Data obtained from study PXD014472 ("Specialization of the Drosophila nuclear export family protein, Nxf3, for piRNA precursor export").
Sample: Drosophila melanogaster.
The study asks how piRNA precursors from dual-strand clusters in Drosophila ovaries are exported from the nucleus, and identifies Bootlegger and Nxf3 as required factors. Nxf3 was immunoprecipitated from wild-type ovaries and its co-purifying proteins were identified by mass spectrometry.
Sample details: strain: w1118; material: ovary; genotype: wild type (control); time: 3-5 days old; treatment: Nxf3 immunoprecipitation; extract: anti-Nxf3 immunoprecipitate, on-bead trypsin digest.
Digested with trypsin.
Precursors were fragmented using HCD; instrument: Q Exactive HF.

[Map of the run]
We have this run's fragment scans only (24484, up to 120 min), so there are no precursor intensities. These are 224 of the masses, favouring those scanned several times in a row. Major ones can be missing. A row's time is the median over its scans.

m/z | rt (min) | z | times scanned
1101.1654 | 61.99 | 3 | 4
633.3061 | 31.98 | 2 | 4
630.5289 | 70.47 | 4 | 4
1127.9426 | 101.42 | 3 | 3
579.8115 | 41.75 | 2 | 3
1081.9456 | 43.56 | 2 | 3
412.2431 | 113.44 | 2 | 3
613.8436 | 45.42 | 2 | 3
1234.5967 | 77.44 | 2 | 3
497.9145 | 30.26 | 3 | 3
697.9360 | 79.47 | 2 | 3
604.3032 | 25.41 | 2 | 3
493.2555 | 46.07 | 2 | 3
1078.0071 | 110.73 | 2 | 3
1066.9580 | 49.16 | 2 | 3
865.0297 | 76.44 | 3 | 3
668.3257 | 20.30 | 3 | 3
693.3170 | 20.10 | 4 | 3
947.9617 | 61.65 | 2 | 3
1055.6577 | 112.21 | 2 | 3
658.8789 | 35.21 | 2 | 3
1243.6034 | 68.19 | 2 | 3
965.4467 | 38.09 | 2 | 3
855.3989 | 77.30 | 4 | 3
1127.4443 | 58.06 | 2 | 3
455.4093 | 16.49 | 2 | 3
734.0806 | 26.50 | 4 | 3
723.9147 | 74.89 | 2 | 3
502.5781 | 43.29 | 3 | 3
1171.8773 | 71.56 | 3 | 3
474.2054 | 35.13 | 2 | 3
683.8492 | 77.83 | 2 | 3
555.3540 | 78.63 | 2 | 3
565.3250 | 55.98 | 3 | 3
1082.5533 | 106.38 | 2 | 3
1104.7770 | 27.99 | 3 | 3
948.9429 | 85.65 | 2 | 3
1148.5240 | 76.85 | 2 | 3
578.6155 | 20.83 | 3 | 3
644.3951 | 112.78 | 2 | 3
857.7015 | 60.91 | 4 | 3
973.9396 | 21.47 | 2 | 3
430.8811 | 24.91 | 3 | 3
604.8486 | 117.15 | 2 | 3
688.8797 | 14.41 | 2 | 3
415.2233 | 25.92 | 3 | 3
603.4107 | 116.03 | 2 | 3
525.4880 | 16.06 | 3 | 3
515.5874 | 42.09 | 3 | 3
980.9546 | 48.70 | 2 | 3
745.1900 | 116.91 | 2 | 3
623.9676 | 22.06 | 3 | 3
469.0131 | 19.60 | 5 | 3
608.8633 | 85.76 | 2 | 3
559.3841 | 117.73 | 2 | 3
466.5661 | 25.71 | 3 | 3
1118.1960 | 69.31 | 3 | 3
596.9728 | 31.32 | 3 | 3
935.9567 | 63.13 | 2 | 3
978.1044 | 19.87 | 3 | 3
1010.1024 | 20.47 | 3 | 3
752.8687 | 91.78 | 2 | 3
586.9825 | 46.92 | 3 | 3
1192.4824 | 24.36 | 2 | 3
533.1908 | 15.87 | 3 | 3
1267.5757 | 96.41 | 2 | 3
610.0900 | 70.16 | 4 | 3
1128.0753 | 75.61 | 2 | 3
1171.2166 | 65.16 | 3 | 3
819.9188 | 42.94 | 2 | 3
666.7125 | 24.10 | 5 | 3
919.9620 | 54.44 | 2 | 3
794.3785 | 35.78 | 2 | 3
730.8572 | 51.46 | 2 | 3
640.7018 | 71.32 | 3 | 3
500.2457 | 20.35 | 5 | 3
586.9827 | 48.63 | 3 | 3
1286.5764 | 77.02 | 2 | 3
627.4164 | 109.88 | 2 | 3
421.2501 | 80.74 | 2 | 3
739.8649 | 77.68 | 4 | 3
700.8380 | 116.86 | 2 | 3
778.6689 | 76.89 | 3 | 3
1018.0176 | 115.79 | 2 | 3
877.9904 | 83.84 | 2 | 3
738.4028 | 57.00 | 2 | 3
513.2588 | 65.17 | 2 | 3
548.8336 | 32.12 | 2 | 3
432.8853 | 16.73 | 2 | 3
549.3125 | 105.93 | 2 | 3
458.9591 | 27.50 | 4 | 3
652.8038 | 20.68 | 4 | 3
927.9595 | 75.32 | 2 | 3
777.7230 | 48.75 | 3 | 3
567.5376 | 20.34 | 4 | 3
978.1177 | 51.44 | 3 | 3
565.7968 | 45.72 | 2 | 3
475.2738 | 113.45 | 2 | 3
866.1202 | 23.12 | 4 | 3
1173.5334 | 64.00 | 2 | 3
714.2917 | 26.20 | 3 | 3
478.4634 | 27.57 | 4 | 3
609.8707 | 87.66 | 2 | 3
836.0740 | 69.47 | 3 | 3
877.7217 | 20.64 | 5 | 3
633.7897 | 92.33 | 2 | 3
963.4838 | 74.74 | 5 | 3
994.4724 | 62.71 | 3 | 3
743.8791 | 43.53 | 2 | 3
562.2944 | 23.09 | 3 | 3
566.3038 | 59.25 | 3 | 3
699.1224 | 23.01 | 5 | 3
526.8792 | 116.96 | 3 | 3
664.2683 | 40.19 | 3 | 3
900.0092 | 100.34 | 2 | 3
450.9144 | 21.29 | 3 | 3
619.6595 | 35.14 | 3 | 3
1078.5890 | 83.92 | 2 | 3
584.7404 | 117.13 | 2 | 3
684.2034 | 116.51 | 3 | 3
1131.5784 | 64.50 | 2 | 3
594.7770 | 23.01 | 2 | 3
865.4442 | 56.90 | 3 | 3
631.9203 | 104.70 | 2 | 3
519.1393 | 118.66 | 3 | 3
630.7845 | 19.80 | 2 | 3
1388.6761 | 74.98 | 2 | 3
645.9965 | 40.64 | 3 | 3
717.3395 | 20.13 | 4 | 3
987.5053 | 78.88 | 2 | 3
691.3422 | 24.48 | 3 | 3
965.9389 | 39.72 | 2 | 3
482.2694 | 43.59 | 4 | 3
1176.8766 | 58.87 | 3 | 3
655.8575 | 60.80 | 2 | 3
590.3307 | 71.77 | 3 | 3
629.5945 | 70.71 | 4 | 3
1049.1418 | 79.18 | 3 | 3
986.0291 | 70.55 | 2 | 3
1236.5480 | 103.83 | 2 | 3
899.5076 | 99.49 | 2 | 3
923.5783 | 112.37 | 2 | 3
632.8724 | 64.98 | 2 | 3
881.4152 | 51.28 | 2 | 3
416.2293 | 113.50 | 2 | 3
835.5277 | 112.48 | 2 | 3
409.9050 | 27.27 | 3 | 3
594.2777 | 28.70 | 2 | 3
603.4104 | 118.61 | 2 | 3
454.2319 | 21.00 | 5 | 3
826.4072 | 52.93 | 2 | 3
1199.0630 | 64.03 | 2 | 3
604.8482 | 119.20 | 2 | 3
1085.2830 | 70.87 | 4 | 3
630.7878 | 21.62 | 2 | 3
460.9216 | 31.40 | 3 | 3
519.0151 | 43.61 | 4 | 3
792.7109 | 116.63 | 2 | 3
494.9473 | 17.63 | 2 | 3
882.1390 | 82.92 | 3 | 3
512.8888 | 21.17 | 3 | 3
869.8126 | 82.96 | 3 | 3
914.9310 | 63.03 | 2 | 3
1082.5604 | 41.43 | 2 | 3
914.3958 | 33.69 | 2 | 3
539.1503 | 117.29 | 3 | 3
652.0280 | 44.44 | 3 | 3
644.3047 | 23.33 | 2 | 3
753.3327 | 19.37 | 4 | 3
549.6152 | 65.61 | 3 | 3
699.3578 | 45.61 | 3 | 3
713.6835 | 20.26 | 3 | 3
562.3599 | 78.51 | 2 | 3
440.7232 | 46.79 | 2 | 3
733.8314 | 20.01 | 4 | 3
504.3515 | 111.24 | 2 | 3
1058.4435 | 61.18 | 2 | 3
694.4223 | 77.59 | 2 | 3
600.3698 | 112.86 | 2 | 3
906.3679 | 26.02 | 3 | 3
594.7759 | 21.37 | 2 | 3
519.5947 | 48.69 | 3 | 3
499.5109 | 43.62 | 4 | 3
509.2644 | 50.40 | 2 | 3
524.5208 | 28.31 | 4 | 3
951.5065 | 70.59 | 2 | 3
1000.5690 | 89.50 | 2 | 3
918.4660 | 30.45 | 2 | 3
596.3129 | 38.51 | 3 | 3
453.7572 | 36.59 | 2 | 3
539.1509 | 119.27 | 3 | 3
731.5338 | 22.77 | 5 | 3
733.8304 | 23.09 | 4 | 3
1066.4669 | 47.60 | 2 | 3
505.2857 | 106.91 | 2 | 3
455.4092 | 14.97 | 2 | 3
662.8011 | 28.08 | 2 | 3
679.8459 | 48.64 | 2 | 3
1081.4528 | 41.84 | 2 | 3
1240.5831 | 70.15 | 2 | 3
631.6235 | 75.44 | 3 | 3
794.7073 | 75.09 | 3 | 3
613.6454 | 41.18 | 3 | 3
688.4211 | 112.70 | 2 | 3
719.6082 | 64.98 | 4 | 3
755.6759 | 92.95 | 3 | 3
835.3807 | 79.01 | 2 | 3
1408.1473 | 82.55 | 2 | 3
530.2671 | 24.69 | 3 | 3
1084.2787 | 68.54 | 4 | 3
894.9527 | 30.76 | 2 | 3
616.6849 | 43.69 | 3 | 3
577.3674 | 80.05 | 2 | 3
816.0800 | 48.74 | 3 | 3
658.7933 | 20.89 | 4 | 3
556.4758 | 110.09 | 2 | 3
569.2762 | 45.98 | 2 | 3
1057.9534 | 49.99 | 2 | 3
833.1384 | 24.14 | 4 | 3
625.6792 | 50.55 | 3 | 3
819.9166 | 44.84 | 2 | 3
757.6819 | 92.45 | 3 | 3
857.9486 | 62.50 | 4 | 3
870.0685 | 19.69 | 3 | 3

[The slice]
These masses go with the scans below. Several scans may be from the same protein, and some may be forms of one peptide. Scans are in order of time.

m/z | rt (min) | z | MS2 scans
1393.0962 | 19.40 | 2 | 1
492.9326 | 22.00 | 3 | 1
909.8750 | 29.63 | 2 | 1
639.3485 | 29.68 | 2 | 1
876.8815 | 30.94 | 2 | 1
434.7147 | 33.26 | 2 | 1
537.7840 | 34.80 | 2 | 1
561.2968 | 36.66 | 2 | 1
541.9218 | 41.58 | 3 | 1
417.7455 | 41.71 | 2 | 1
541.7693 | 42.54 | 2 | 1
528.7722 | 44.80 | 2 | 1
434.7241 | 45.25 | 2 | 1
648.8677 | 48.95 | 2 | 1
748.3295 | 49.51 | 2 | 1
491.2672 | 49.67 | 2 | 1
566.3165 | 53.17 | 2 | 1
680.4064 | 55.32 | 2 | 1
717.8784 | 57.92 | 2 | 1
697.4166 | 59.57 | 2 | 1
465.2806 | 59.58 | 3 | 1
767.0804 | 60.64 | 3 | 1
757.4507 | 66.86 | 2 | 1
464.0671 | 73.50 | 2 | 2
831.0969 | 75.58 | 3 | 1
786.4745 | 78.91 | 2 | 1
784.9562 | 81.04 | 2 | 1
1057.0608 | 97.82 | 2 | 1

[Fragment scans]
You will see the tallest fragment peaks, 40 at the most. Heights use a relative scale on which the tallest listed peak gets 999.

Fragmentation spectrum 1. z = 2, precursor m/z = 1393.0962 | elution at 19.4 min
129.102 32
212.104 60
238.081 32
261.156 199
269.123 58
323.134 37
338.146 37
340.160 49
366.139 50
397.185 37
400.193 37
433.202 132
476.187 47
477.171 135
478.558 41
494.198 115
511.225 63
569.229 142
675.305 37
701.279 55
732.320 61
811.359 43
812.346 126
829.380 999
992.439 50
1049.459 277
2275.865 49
Identified fragments: y2 (261.156) | y4 (433.202) | y6 (675.305) | y7 (732.320) | y8 (829.380) | y9 (992.439) | y10 (1049.459) | b4 (269.123) | b6 (511.225) | y1-H2O (129.102) | y8-H2O (811.359) | y8-NH3 (812.346) | b5-NH3 (366.139) | b6-NH3 (494.198) | PN internal (212.104) | PNQ internal (340.160) | GPNQ internal (397.185) | PGNQGD internal (569.229)
Best match: GGGPNQPNQNANQEQSN[Deamidated]GYPGNQGDNK
Probability correct: 0.35
Other candidates: GGGPNQPNQN[Deamidated]ANQEQSNGYPGNQGDNK - 0.15; GGGPNQPNQNAN[Deamidated]QEQSNGYPGNQGDNK - 0.15; GGGPNQPN[Deamidated]QNANQEQSNGYPGNQGDNK - 0.10
From: Protein no-on-transient A (nonA-l, Q7JPC7), if the peptide is right

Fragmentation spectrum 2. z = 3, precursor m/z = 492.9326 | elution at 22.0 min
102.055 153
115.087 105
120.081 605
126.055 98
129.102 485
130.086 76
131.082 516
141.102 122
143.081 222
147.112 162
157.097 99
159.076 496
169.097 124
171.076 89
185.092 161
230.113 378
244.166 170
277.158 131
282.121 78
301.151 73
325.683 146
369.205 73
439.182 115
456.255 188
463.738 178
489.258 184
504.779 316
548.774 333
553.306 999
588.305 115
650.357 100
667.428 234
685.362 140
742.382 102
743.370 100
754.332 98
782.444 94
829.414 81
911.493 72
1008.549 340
Identified fragments: y1 (147.112) | y6 (667.428) | y7 (782.444) | y8 (911.493) | y8(2+) (456.255) | y9 (1008.549) | y9(2+) (504.779) | y10(2+) (553.306) | b2 (159.076) | b3 (230.113) | b4 (301.151) | y1-H2O (129.102) | y1-NH3 (130.086) | a2 (131.082) | AA-CO internal (115.087) | AP-CO internal (141.102) | AA internal (143.081) | AP internal (169.097) | PPED internal (439.182) | Imm-E (102.055)
Best match: SAAAAPPEDGPRPLK
Probability correct: 0.99
From: NADH dehydrogenase [ubiquinone] 1 alpha subcomplex subunit 9, mitochondrial (CG6020-RA, A0A024E3A5)

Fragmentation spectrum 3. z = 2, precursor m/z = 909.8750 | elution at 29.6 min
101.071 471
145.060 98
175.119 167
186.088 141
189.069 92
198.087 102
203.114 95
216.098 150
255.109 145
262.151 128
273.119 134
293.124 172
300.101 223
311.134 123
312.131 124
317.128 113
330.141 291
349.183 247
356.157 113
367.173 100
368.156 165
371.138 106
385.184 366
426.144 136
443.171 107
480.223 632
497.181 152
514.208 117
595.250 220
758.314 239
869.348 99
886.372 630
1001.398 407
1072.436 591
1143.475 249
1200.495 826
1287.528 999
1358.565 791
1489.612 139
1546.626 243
Identified fragments: y1 (175.119) | y2 (262.151) | y3 (349.183) | y4 (480.223) | y5 (595.250) | y6 (758.314) | y7 (886.372) | y8 (1001.398) | y9 (1072.436) | y10 (1143.475) | y11 (1200.495) | y12 (1287.528) | y13 (1358.565) | y14 (1489.612) | y15 (1546.626) | b2 (145.060) | b3 (273.119) | b4 (330.141) | y7-NH3 (869.348) | b3-H2O (255.109) | b4-H2O (312.131) | b5-H2O (443.171) | b6-H2O (514.208) | QG internal (186.088) | GM internal (189.069) | SQ-H2O internal (198.087) | SQ internal (216.098) | QGM internal (317.128) | Imm-Q (101.071)
Best match: GSQGMASGAADQYDMSSR
Probability correct: 0.99
From: Signal recognition particle subunit SRP72 (Srp72, Q5BHY9)

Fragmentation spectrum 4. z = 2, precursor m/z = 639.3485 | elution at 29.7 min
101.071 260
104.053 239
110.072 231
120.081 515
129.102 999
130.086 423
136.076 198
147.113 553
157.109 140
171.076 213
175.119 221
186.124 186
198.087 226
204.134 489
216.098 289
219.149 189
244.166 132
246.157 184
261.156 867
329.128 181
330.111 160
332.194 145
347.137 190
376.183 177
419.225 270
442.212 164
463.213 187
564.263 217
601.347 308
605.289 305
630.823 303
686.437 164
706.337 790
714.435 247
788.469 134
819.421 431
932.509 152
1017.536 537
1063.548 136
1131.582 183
Identified fragments: y1 (147.113) | y2 (204.134) | y3 (261.156) | y4 (376.183) | y5 (463.213) | y6 (564.263) | b5 (601.347) | b6 (714.435) | b9 (1017.536) | b11 (1131.582) | y1-H2O (129.102) | y1-NH3 (130.086) | y2-H2O (186.124) | a6 (686.437) | Imm-Y (136.076)
Best match: RYPALLTSDGGK
Probability correct: 0.99
From: Apolipophorins (apolpp, Q9V496)

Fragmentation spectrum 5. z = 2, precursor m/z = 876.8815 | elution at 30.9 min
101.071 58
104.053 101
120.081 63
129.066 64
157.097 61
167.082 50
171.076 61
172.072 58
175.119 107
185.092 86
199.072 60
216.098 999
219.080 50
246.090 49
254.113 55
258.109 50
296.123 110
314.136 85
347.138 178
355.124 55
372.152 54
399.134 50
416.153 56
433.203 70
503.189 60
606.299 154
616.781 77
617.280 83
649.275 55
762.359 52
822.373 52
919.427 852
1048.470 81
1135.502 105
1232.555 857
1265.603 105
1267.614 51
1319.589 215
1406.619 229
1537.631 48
Identified fragments: y1 (175.119) | y5 (606.299) | y7 (822.373) | y8 (919.427) | y9 (1048.470) | y10 (1135.502) | y11 (1232.555) | y11(2+) (616.781) | y12 (1319.589) | y13 (1406.619) | b2 (216.098) | b3 (347.138) | b2-NH3 (199.072) | b5-H2O (503.189) | SP-CO internal (157.097) | SP-H2O internal (167.082) | SP internal (185.092) | MS internal (219.080) | NM internal (246.090) | PSE-H2O internal (296.123) | PSE internal (314.136) | Imm-M (104.053) | y11(2+) isotope (617.280)
Best match: TNMSSPSEPSEGSTWR
Probability correct: 0.99
From: Uncharacterized protein, isoform E (Dm_2L:23546, M9PEM2)

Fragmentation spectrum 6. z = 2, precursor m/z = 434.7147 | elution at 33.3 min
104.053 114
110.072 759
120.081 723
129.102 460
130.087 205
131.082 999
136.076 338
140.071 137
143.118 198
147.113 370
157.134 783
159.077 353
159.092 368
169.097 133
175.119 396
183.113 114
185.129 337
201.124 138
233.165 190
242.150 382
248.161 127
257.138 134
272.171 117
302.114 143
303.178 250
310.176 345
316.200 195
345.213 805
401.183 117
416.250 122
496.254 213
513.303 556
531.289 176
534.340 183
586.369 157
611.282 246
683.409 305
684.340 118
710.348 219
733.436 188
Identified fragments: y1 (147.113) | y2 (310.176) | y3 (496.254) | y4 (611.282) | y5 (710.348) | b2 (159.077) | y1-H2O (129.102) | y1-NH3 (130.087) | a2 (131.082) | VDW internal (401.183) | Imm-Y (136.076) | Imm-W (159.092)
Best match: SAVDWYK
Probability correct: 0.99
From: Signal recognition particle subunit SRP72 (Srp72, Q5BHY9)
Likely interfering peptide: ALGLPAPTK (2+), giving b2 (185.129) | b3 (242.150) | y2 (248.161) | y3 (345.213) | y4 (416.250) | y5 (513.303) | y7 (683.409)

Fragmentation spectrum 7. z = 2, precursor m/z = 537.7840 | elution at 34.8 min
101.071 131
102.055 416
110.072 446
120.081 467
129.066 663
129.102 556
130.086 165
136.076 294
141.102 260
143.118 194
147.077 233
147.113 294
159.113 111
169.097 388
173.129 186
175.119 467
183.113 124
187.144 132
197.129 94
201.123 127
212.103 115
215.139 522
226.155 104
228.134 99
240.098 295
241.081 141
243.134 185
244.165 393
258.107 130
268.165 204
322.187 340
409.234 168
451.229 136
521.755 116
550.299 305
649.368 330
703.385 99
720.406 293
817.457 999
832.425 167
Identified fragments: y1 (147.113) | y2 (244.165) | y6 (703.385) | y7 (832.425) | b2 (243.134) | y1-H2O (129.102) | y1-NH3 (130.086) | y2-H2O (226.155) | a2 (215.139) | Imm-E (102.055)
Best match: LEETLNMPK
Probability correct: 0.90
From: Uncharacterized protein, isoform E (Dm_2L:23546, M9PEM2)

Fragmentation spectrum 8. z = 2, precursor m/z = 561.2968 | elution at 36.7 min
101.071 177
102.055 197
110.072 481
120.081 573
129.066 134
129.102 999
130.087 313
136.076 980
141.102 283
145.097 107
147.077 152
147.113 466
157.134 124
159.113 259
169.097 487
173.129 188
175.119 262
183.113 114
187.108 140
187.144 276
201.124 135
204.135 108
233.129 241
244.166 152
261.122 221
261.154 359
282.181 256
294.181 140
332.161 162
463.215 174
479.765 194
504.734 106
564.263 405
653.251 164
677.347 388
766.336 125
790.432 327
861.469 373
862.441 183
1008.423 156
Compared with scan 4, the neutral mass is about 156.10 Da lighter. Shared peaks include scan 4's y1, y2, y3, y5 and y6.
Identified fragments: y1 (147.113) | y2 (204.135) | y3 (261.154) | y5 (463.215) | y6 (564.263) | y7 (677.347) | y8 (790.432) | y9 (861.469) | y10(2+) (479.765) | b2 (261.122) | b3 (332.161) | y1-H2O (129.102) | y1-NH3 (130.087) | y2-NH3 (187.108) | a2 (233.129) | PA-CO internal (141.102) | PA internal (169.097) | PAL internal (282.181) | Imm-Y (136.076)
Best match: YPALLTSDGGK
Probability correct: 0.99
From: Apolipophorins (apolpp, Q9V496)

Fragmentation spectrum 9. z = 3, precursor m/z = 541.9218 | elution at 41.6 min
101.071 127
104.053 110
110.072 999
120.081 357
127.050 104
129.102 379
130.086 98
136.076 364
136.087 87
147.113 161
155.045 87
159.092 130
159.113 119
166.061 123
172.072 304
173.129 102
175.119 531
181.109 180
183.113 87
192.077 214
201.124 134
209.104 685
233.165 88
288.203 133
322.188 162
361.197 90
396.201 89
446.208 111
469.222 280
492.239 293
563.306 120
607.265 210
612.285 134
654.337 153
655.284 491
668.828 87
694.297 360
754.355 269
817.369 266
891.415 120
Identified fragments: y1 (175.119) | y2 (361.197) | y3 (492.239) | y4 (607.265) | y5 (694.297) | b8 (817.369) | Imm-M (104.053) | Imm-W (159.092)
Best match: KNEVSSGDLSDMWR
Probability correct: 0.90
From: Signal recognition particle subunit SRP72 (Srp72, Q5BHY9)

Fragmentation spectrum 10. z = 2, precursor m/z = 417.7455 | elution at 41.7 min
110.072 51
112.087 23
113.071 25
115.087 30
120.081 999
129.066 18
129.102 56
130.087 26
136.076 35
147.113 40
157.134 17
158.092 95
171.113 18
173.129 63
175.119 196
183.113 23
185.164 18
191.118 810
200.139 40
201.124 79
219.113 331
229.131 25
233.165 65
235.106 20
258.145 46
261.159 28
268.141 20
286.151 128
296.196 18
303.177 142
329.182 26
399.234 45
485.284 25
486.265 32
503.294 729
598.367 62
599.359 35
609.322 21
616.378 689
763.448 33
Identified fragments: y1 (175.119) | y4 (503.294) | y5 (616.378) | b2 (219.113) | y1-NH3 (158.092) | y4-H2O (485.284) | y4-NH3 (486.265) | y5-H2O (598.367) | y5-NH3 (599.359) | a2 (191.118) | LTN internal (329.182) | Imm-R-NH3 (112.087) | Imm-F (120.081)
Best match: FALTNIR
Probability correct: 0.80
From: Uncharacterized protein, isoform E (Dm_2L:23546, M9PEM2), if the peptide is right

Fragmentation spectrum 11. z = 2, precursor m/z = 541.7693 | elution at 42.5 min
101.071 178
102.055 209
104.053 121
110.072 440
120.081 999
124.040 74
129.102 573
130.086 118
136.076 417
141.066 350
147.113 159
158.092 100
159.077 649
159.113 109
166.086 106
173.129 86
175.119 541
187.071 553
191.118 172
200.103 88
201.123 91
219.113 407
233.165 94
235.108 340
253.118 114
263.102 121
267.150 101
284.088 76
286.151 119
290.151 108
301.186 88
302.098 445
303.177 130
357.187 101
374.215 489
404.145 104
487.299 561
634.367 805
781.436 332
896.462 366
Identified fragments: y1 (175.119) | y2 (303.177) | y3 (374.215) | y4 (487.299) | y5 (634.367) | y6 (781.436) | y7 (896.462) | b2 (187.071) | b3 (302.098) | y1-NH3 (158.092) | y2-NH3 (286.151) | y3-NH3 (357.187) | b3-H2O (284.088) | a2 (159.077) | AQ internal (200.103) | DF-CO internal (235.108) | DF internal (263.102) | Imm-Q (101.071) | Imm-E (102.055) | Imm-F (120.081)
Best match: GEDFFIAQR
Probability correct: 0.99
From: Protein no-on-transient A (nonA-l, Q7JPC7)

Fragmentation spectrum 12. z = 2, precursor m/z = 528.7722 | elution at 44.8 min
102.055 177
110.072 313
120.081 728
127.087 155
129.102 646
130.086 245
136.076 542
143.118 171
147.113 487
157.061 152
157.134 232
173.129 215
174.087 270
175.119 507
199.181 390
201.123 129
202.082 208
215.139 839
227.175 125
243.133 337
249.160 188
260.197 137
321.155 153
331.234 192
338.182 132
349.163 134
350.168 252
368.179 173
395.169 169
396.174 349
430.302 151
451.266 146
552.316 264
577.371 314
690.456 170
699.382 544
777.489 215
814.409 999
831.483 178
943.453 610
Identified fragments: y1 (175.119) | y2 (338.182) | y3 (451.266) | y4 (552.316) | y5 (699.382) | y6 (814.409) | y7 (943.453) | b2 (243.133) | y2-NH3 (321.155) | a2 (215.139) | Imm-E (102.055) | Imm-F (120.081) | Imm-Y (136.076)
Best match: IEDFTLYR
Probability correct: 0.99
From: Uncharacterized protein, isoform E (Dm_2L:23546, M9PEM2)

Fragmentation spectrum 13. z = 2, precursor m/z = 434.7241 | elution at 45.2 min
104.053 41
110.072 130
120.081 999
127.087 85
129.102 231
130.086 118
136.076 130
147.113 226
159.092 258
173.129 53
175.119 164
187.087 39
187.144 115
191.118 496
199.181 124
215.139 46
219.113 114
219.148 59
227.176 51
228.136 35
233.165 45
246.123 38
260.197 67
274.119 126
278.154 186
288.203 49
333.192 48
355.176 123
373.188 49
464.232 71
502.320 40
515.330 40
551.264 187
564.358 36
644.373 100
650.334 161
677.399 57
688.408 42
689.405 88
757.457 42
Identified fragments: y1 (147.113) | y2 (278.154) | y3 (464.232) | y4 (551.264) | y5 (650.334) | b2 (219.113) | y1-H2O (129.102) | y1-NH3 (130.086) | a2 (191.118) | SW-CO internal (246.123) | SW internal (274.119) | VSW-H2O internal (355.176) | VSW internal (373.188) | Imm-M (104.053) | Imm-F (120.081) | Imm-W (159.092)
Best match: AFVSWMK
Probability correct: 0.99
From: Probable ATP-dependent RNA helicase CG8611 (CG8611, Q86B47)

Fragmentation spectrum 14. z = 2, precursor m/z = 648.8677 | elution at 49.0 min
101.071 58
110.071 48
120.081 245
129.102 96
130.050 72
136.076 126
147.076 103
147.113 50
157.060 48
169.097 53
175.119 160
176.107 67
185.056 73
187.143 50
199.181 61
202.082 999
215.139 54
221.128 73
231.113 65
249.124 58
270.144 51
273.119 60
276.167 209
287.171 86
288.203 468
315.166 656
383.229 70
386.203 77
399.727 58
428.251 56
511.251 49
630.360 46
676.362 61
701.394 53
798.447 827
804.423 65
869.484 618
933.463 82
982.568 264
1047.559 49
Identified fragments: y1 (175.119) | y2 (288.203) | y5 (630.360) | y6 (701.394) | y7 (798.447) | y7(2+) (399.727) | y8 (869.484) | y9 (982.568) | b2 (202.082) | b3 (315.166) | b4 (428.251) | y3-NH3 (386.203) | b2-NH3 (185.056) | a3 (287.171) | AP internal (169.097) | PAIND internal (511.251)
Best match: SNLIAPAINDIR
Probability correct: 0.99
From: Apolipophorins (apolpp, Q9V496)

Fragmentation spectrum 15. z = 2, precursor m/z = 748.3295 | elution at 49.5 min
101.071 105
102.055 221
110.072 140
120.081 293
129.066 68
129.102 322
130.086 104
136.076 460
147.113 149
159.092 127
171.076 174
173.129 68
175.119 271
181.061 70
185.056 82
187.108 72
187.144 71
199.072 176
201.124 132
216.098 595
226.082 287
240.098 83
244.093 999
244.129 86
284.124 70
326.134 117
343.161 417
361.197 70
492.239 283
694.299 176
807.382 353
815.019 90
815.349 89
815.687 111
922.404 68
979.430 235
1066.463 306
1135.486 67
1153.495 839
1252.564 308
Relative to scan 9, the neutral mass is about 128.10 Da lighter. Recurring here: scan 9's y1, y2, y3 and y5.
Identified fragments: y1 (175.119) | y2 (361.197) | y3 (492.239) | y5 (694.299) | y6 (807.382) | y7 (922.404) | y8 (979.430) | y9 (1066.463) | y10 (1153.495) | y11 (1252.564) | b2 (244.093) | b3 (343.161) | y10-H2O (1135.486) | b2-H2O (226.082) | b3-NH3 (326.134) | a2 (216.098) | LS-CO internal (173.129) | VS internal (187.108) | LS internal (201.124) | Imm-E (102.055) | Imm-W (159.092)
Best match: NEVSSGDLSDMWR
Probability correct: 0.99
From: Signal recognition particle subunit SRP72 (Srp72, Q5BHY9)

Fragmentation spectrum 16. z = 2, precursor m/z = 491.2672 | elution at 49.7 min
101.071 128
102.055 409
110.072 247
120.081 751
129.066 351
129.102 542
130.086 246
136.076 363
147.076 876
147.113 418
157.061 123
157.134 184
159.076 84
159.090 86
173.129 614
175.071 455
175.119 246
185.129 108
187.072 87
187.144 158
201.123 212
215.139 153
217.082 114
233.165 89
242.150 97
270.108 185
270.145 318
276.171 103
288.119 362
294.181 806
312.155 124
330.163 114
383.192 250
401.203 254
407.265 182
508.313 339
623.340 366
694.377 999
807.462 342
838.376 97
Identified fragments: y1 (147.113) | y2 (294.181) | y3 (407.265) | y4 (508.313) | y5 (623.340) | y6 (694.377) | y7 (807.462) | b2 (175.071) | y1-H2O (129.102) | y1-NH3 (130.086) | y2-H2O (276.171) | b2-H2O (157.061) | b3-H2O (270.145) | a2 (147.076) | LA-CO internal (157.134) | AD-CO internal (159.076) | SL-CO internal (173.129) | LA internal (185.129) | AD internal (187.072) | TL-CO internal (187.144) | SL internal (201.123) | TL internal (215.139) | DT internal (217.082) | ADT-H2O internal (270.108) | ADT internal (288.119) | DTL-H2O internal (312.155) | DTL internal (330.163) | LADT internal (401.203) | Imm-F (120.081)
Best match: SSLADTLFK
Probability correct: 0.99
From: Apolipophorins (apolpp, Q9V496)

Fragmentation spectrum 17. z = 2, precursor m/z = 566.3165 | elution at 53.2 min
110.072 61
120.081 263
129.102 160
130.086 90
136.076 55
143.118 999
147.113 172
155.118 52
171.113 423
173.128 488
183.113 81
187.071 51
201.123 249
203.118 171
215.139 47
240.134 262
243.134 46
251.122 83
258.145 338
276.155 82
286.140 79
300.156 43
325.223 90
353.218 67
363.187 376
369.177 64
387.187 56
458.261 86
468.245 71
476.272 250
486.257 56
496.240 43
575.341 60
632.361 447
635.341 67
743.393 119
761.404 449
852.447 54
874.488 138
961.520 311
Identified fragments: y1 (147.113) | y2 (276.155) | y3 (363.187) | y4 (476.272) | y5 (575.341) | y6 (632.361) | y7 (761.404) | y8 (874.488) | y9 (961.520) | b2 (171.113) | b3 (258.145) | y1-H2O (129.102) | y1-NH3 (130.086) | y4-H2O (458.261) | y7-H2O (743.393) | b3-H2O (240.134) | b4-H2O (353.218) | a2 (143.118) | LS-CO internal (173.128) | LS-H2O internal (183.113) | EG internal (187.071) | LS internal (201.123) | LE-CO internal (215.139) | LE internal (243.134) | EGV internal (286.140) | LEG internal (300.156) | SLEG internal (387.187)
Best match: GLSLEGVLSEK
Probability correct: 0.99
From: Apolipophorins (apolpp, Q9V496)

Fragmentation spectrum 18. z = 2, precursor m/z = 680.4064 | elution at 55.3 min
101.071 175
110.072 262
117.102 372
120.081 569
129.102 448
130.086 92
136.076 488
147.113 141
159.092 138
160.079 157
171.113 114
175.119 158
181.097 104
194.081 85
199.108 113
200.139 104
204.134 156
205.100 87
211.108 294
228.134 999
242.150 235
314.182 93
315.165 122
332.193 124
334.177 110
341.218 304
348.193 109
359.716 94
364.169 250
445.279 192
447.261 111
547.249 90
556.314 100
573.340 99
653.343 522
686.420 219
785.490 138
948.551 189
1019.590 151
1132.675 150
Identified fragments: y1 (147.113) | y2 (204.134) | y3 (332.193) | y4 (445.279) | y5 (573.340) | y6 (686.420) | y7 (785.490) | y8 (948.551) | y9 (1019.590) | y10 (1132.675) | b2 (228.134) | b3 (341.218) | y1-H2O (129.102) | y1-NH3 (130.086) | y3-H2O (314.182) | y3-NH3 (315.165) | y5-NH3 (556.314) | b2-NH3 (211.108) | a2 (200.139) | QL internal (242.150) | AYV internal (334.177) | LAY internal (348.193) | LAYV internal (447.261) | Imm-Q (101.071) | Imm-Y (136.076)
Best match: VQLAYVLQLQGK
Probability correct: 0.99
From: Signal recognition particle subunit SRP72 (Srp72, Q5BHY9)

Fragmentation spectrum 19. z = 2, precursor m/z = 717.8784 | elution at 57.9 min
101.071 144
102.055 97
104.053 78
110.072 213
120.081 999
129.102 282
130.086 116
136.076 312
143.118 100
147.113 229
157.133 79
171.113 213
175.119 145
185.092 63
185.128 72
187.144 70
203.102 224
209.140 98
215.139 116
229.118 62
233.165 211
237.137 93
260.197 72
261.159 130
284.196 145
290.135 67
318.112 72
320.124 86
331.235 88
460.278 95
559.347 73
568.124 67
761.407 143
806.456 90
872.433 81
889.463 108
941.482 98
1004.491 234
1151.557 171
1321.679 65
Identified fragments: y1 (147.113) | y2 (260.197) | y3 (331.235) | y4 (460.278) | y5 (559.347) | y7 (761.407) | y8 (889.463) | y9 (1004.491) | y10 (1151.557) | y12 (1321.679) | b2 (171.113) | b3 (284.196) | y1-H2O (129.102) | y1-NH3 (130.086) | y8-NH3 (872.433) | a2 (143.118) | AL-CO internal (157.133) | AL internal (185.128) | VE internal (229.118) | LF-CO internal (233.165) | LF internal (261.159) | Imm-Q (101.071) | Imm-E (102.055) | Imm-F (120.081)
Best match: IGLFDQSDVEALK
Probability correct: 0.99
From: Probable ATP-dependent RNA helicase CG8611 (CG8611, Q86B47)

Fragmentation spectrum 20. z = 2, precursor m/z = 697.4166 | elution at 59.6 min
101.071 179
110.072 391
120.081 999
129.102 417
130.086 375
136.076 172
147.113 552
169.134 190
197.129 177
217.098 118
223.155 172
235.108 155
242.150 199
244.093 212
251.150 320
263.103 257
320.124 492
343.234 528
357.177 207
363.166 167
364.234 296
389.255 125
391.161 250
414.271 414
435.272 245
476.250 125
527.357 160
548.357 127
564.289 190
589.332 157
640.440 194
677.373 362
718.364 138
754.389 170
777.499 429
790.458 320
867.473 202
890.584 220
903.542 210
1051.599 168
Identified fragments: y1 (147.113) | y3 (343.234) | y4 (414.271) | y5 (527.357) | y6 (640.440) | y7 (777.499) | y7(2+) (389.255) | y8 (890.584) | b2 (263.103) | b3 (320.124) | b4 (391.161) | b7 (754.389) | b8 (867.473) | b10 (1051.599) | y1-H2O (129.102) | y1-NH3 (130.086) | a2 (235.108) | a4 (363.166) | PV-CO internal (169.134) | PV internal (197.129) | IH-CO internal (223.155) | GAL internal (242.150) | DGA internal (244.093) | IH internal (251.150) | DGAL internal (357.177) | LIH internal (364.234) | ALIH internal (435.272) | Imm-H (110.072) | Imm-F (120.081)
Best match: FDGALIHLIAPVK
Probability correct: 0.99
From: Apolipophorins (apolpp, Q9V496)

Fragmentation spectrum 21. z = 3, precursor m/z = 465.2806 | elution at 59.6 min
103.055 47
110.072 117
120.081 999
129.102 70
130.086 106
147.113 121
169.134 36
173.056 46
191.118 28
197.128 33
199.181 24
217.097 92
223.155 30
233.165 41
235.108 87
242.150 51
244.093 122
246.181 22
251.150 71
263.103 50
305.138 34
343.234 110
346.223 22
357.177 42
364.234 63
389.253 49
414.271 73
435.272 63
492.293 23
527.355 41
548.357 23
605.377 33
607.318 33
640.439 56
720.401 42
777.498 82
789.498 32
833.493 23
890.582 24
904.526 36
Same neutral mass as scan 20, at another charge and at about the same time. The peaks in common include that scan's y1, y3, y4, y5, y6, y7, y7(2+) and y8.
Identified fragments: y1 (147.113) | y2 (246.181) | y3 (343.234) | y4 (414.271) | y5 (527.355) | y6 (640.439) | y7 (777.498) | y7(2+) (389.253) | y8 (890.582) | b2 (263.103) | y1-H2O (129.102) | y1-NH3 (130.086) | a2 (235.108) | PV-CO internal (169.134) | DG internal (173.056) | PV internal (197.128) | IH-CO internal (223.155) | GAL internal (242.150) | DGA internal (244.093) | IH internal (251.150) | DGAL internal (357.177) | LIH internal (364.234) | ALIH internal (435.272) | Imm-H (110.072) | Imm-F (120.081)
Best match: FDGALIHLIAPVK
Probability correct: 0.99
From: Apolipophorins (apolpp, Q9V496)

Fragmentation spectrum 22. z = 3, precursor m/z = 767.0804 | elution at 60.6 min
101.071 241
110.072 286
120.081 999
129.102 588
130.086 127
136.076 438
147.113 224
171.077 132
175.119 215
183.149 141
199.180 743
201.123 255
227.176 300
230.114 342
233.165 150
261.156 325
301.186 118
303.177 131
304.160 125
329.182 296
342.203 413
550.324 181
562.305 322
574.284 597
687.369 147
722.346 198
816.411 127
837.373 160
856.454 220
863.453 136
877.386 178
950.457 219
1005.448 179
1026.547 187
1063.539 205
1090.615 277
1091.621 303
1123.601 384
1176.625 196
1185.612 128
Identified fragments: y1 (147.113) | y2 (261.156) | y5 (574.284) | y6 (687.369) | y7 (816.411) | y9 (1026.547) | y10 (1123.601) | y10(2+) (562.305) | b2 (227.176) | b3 (342.203) | b10 (1063.539) | b11 (1176.625) | y1-H2O (129.102) | y1-NH3 (130.086) | y4-H2O(2+) (230.114) | a2 (199.180) | IS internal (201.123) | PPIEL internal (550.324) | Imm-H (110.072)
Best match: LLDISGPTHELPPIELPTDNK
Probability correct: 0.99
From: Protein no-on-transient A (nonA-l, Q7JPC7)

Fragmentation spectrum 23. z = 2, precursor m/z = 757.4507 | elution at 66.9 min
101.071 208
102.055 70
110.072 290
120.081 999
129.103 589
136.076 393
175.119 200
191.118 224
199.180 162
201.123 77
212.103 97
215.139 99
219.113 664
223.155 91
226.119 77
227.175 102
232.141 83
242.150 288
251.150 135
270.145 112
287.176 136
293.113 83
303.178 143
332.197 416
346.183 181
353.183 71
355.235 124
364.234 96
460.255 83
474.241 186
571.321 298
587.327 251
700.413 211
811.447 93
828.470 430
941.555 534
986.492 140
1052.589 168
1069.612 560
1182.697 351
Identified fragments: y1 (175.119) | y3 (346.183) | y4 (474.241) | y5 (587.327) | y6 (700.413) | y7 (828.470) | y8 (941.555) | y9 (1069.612) | y10 (1182.697) | b2 (219.113) | b3 (332.197) | y7-NH3 (811.447) | y9-NH3 (1052.589) | a2 (191.118) | II-CO internal (199.180) | II internal (227.175) | IQ internal (242.150) | IIQ internal (355.235) | Imm-Q (101.071) | Imm-F (120.081)
Best match: FAIIQLQLLQGNR
Probability correct: 0.99
From: Signal recognition particle subunit SRP72 (Srp72, Q5BHY9)

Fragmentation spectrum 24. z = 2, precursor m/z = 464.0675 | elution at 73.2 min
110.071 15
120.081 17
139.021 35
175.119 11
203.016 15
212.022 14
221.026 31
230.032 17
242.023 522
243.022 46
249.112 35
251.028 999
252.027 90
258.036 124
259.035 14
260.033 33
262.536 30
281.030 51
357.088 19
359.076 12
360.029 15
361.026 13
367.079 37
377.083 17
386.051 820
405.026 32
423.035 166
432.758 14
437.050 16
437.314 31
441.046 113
Identified fragments: no assignments
Best match: unassigned

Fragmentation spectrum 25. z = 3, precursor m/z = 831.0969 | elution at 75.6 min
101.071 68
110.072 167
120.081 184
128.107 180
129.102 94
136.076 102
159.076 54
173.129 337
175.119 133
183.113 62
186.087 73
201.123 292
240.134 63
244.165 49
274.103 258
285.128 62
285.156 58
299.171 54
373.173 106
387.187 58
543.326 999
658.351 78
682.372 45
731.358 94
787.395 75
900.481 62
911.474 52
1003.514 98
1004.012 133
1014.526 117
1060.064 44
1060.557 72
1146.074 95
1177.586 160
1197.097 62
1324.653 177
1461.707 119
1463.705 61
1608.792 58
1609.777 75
Identified fragments: y1 (175.119) | y5 (543.326) | y6 (658.351) | y7 (787.395) | y8 (900.481) | y9 (1014.526) | y10 (1177.586) | y11 (1324.653) | y12 (1461.707) | y12(2+) (731.358) | y13 (1608.792) | y17(2+) (1003.514) | y18(2+) (1060.064) | y20(2+) (1146.074) | b2 (201.123) | b4 (373.173) | b2-H2O (183.113) | b3-H2O (240.134) | a2 (173.129) | TG internal (159.076) | GQ internal (186.087) | TGD internal (274.103) | GQV internal (285.156) | LGQ internal (299.171) | TGDL internal (387.187) | Imm-Q (101.071) | Imm-H (110.072) | Imm-F (120.081) | Imm-Y (136.076) | y17(2+) isotope (1004.012) | y18(2+) isotope (1060.557)
Best match: VTGDLGQVLFHFYNLEDPASIR
Probability correct: 0.99
From: NADH dehydrogenase [ubiquinone] 1 alpha subcomplex subunit 9, mitochondrial (CG6020-RA, A0A024E3A5)

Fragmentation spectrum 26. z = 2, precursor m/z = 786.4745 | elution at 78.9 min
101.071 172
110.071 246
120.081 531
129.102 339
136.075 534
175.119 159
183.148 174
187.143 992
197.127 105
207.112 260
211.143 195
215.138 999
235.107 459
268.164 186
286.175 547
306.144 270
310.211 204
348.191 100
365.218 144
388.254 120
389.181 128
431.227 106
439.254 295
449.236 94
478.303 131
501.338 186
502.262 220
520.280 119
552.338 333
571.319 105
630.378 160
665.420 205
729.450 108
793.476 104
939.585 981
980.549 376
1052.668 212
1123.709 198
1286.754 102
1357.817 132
Identified fragments: y3 (388.254) | y4 (501.338) | y5 (630.378) | y6 (729.450) | y8 (939.585) | y9 (1052.668) | y10 (1123.709) | y11 (1286.754) | y12 (1357.817) | b2 (215.138) | b3 (286.175) | b4 (449.236) | b5 (520.280) | y1-H2O (129.102) | b2-H2O (197.127) | b3-H2O (268.164) | b4-H2O (431.227) | b5-H2O (502.262) | a2 (187.143) | LP-CO internal (183.148) | AY-CO internal (207.112) | LP internal (211.143) | AY internal (235.107) | AYA internal (306.144) | PLV internal (310.211) | LAY internal (348.191) | PLVE internal (439.254) | PLVEL internal (552.338) | PLVELL internal (665.420) | Imm-Q (101.071) | Imm-Y (136.075)
Best match: TLAYALPLVELLQK
Probability correct: 0.99
From: Probable ATP-dependent RNA helicase CG8611 (CG8611, Q86B47)

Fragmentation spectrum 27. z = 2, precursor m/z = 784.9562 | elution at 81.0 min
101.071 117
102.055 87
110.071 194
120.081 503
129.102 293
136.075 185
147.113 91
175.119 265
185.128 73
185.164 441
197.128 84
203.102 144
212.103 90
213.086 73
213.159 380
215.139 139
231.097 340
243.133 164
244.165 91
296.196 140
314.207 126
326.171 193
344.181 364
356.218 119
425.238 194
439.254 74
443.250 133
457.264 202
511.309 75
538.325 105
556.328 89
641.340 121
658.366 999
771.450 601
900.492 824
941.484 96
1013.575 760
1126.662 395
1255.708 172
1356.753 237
Identified fragments: y1 (175.119) | y5 (658.366) | y6 (771.450) | y7 (900.492) | y8 (1013.575) | y9 (1126.662) | y10 (1255.708) | y11 (1356.753) | b2 (213.159) | b3 (314.207) | b4 (443.250) | b5 (556.328) | y5-NH3 (641.340) | b3-H2O (296.196) | b4-H2O (425.238) | b5-H2O (538.325) | a2 (185.164) | LT-H2O internal (197.128) | TE-CO internal (203.102) | TE-H2O internal (213.086) | LT internal (215.139) | TE internal (231.097) | EL internal (243.133) | LTE-H2O internal (326.171) | LTE internal (344.181) | ELL internal (356.218) | LTEL internal (457.264) | Imm-E (102.055)
Best match: VLTELLELPSWLR
Probability correct: 0.99
From: Uncharacterized protein, isoform E (Dm_2L:23546, M9PEM2)

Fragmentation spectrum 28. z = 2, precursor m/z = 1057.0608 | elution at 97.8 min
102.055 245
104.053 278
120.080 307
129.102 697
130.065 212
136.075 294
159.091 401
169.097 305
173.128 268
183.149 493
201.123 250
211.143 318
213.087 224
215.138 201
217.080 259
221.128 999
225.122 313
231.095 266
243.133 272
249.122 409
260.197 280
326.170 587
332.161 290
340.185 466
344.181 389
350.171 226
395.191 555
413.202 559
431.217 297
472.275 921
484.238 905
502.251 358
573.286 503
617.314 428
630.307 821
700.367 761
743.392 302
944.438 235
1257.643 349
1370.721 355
Identified fragments: y2 (260.197) | y4 (472.275) | y6 (700.367) | y8 (944.438) | y11 (1257.643) | y12 (1370.721) | b2 (243.133) | b3 (344.181) | b4 (431.217) | b5 (502.251) | b6 (573.286) | b7 (630.307) | b8 (743.392) | y1-H2O (129.102) | b2-H2O (225.122) | b3-H2O (326.170) | b4-H2O (413.202) | b5-H2O (484.238) | a1 (102.055) | a2 (215.138) | IS-CO internal (173.128) | IS internal (201.123) | PD internal (213.087) | Imm-M (104.053)
Best match: [Acetyl]-SLTSAAGIISLLDEPMPDLK
Probability correct: 0.99
From: 26S proteasome non-ATPase regulatory subunit 1 (Rpn2, Q9V3P6)

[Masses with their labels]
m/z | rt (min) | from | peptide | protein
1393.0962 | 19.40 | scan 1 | GGGPNQPNQNANQEQSN[Deamidated]GYPGNQGDNK (only a guess) | nonA-l, if the peptide is right
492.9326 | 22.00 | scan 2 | SAAAAPPEDGPRPLK | NADH dehydrogenase [ubiquinone] 1 alpha subcomplex subunit 9, mitochondrial (A0A024E3A5)
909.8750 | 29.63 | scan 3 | GSQGMASGAADQYDMSSR | Srp72
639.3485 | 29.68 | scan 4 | RYPALLTSDGGK | apolpp
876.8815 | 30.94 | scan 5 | TNMSSPSEPSEGSTWR | Uncharacterized protein, isoform E (M9PEM2)
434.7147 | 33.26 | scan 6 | SAVDWYK | Srp72
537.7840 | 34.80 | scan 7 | LEETLNMPK | Uncharacterized protein, isoform E (M9PEM2)
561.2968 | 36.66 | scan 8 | YPALLTSDGGK | apolpp
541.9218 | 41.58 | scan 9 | KNEVSSGDLSDMWR | Srp72
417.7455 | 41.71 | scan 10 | FALTNIR (uncertain) | Uncharacterized protein, isoform E (M9PEM2), if the peptide is right
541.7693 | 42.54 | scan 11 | GEDFFIAQR | nonA-l
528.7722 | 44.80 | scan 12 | IEDFTLYR | Uncharacterized protein, isoform E (M9PEM2)
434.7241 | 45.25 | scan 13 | AFVSWMK | CG8611
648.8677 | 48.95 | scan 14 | SNLIAPAINDIR | apolpp
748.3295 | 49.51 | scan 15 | NEVSSGDLSDMWR | Srp72
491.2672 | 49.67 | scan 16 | SSLADTLFK | apolpp
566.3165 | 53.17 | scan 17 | GLSLEGVLSEK | apolpp
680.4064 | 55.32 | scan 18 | VQLAYVLQLQGK | Srp72
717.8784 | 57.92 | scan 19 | IGLFDQSDVEALK | CG8611
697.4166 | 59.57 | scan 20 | FDGALIHLIAPVK | apolpp
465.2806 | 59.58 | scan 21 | FDGALIHLIAPVK | apolpp
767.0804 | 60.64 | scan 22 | LLDISGPTHELPPIELPTDNK | nonA-l
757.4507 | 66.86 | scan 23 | FAIIQLQLLQGNR | Srp72
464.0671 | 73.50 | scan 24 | no label | -
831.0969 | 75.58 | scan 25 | VTGDLGQVLFHFYNLEDPASIR | NADH dehydrogenase [ubiquinone] 1 alpha subcomplex subunit 9, mitochondrial (A0A024E3A5)
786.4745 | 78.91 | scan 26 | TLAYALPLVELLQK | CG8611
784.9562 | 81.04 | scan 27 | VLTELLELPSWLR | Uncharacterized protein, isoform E (M9PEM2)
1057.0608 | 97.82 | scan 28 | [Acetyl]-SLTSAAGIISLLDEPMPDLK | Rpn2

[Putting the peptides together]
- Scans 2 and 25: 2 peptides of NADH dehydrogenase [ubiquinone] 1 alpha subcomplex subunit 9, mitochondrial (CG6020-RA, A0A024E3A5). These scans cover residues 30-44 and 106-127 of its 416 residues.
- Scans 3, 6, 9, 15, 18 and 23: 6 peptides of Signal recognition particle subunit SRP72 (Srp72, Q5BHY9). These scans cover residues 223-234, 371-383, 425-445 and 596-613 of its 650 residues.
- Scans 4, 8, 14, 16, 17, 20 and 21: 6 peptides of Apolipophorins (apolpp, Q9V496). These scans cover residues 3075-3086, 3109-3120, 3219-3242 and 3306-3314 of its 3351 residues.
- Scans 5, 7, 12 and 27: 4 peptides of Uncharacterized protein, isoform E (Dm_2L:23546, M9PEM2). These scans cover residues 45-57, 506-513, 1178-1193 and 1276-1284 of its 1518 residues. Scan 10 may belong here too.
- Scans 11 and 22: 2 peptides of Protein no-on-transient A (nonA-l, Q7JPC7). These scans cover residues 243-272 of its 642 residues. Scan 1 may belong here too.
- Scans 13, 19 and 26: 3 peptides of Probable ATP-dependent RNA helicase CG8611 (CG8611, Q86B47). These scans cover residues 297-309, 379-392 and 826-832 of its 975 residues.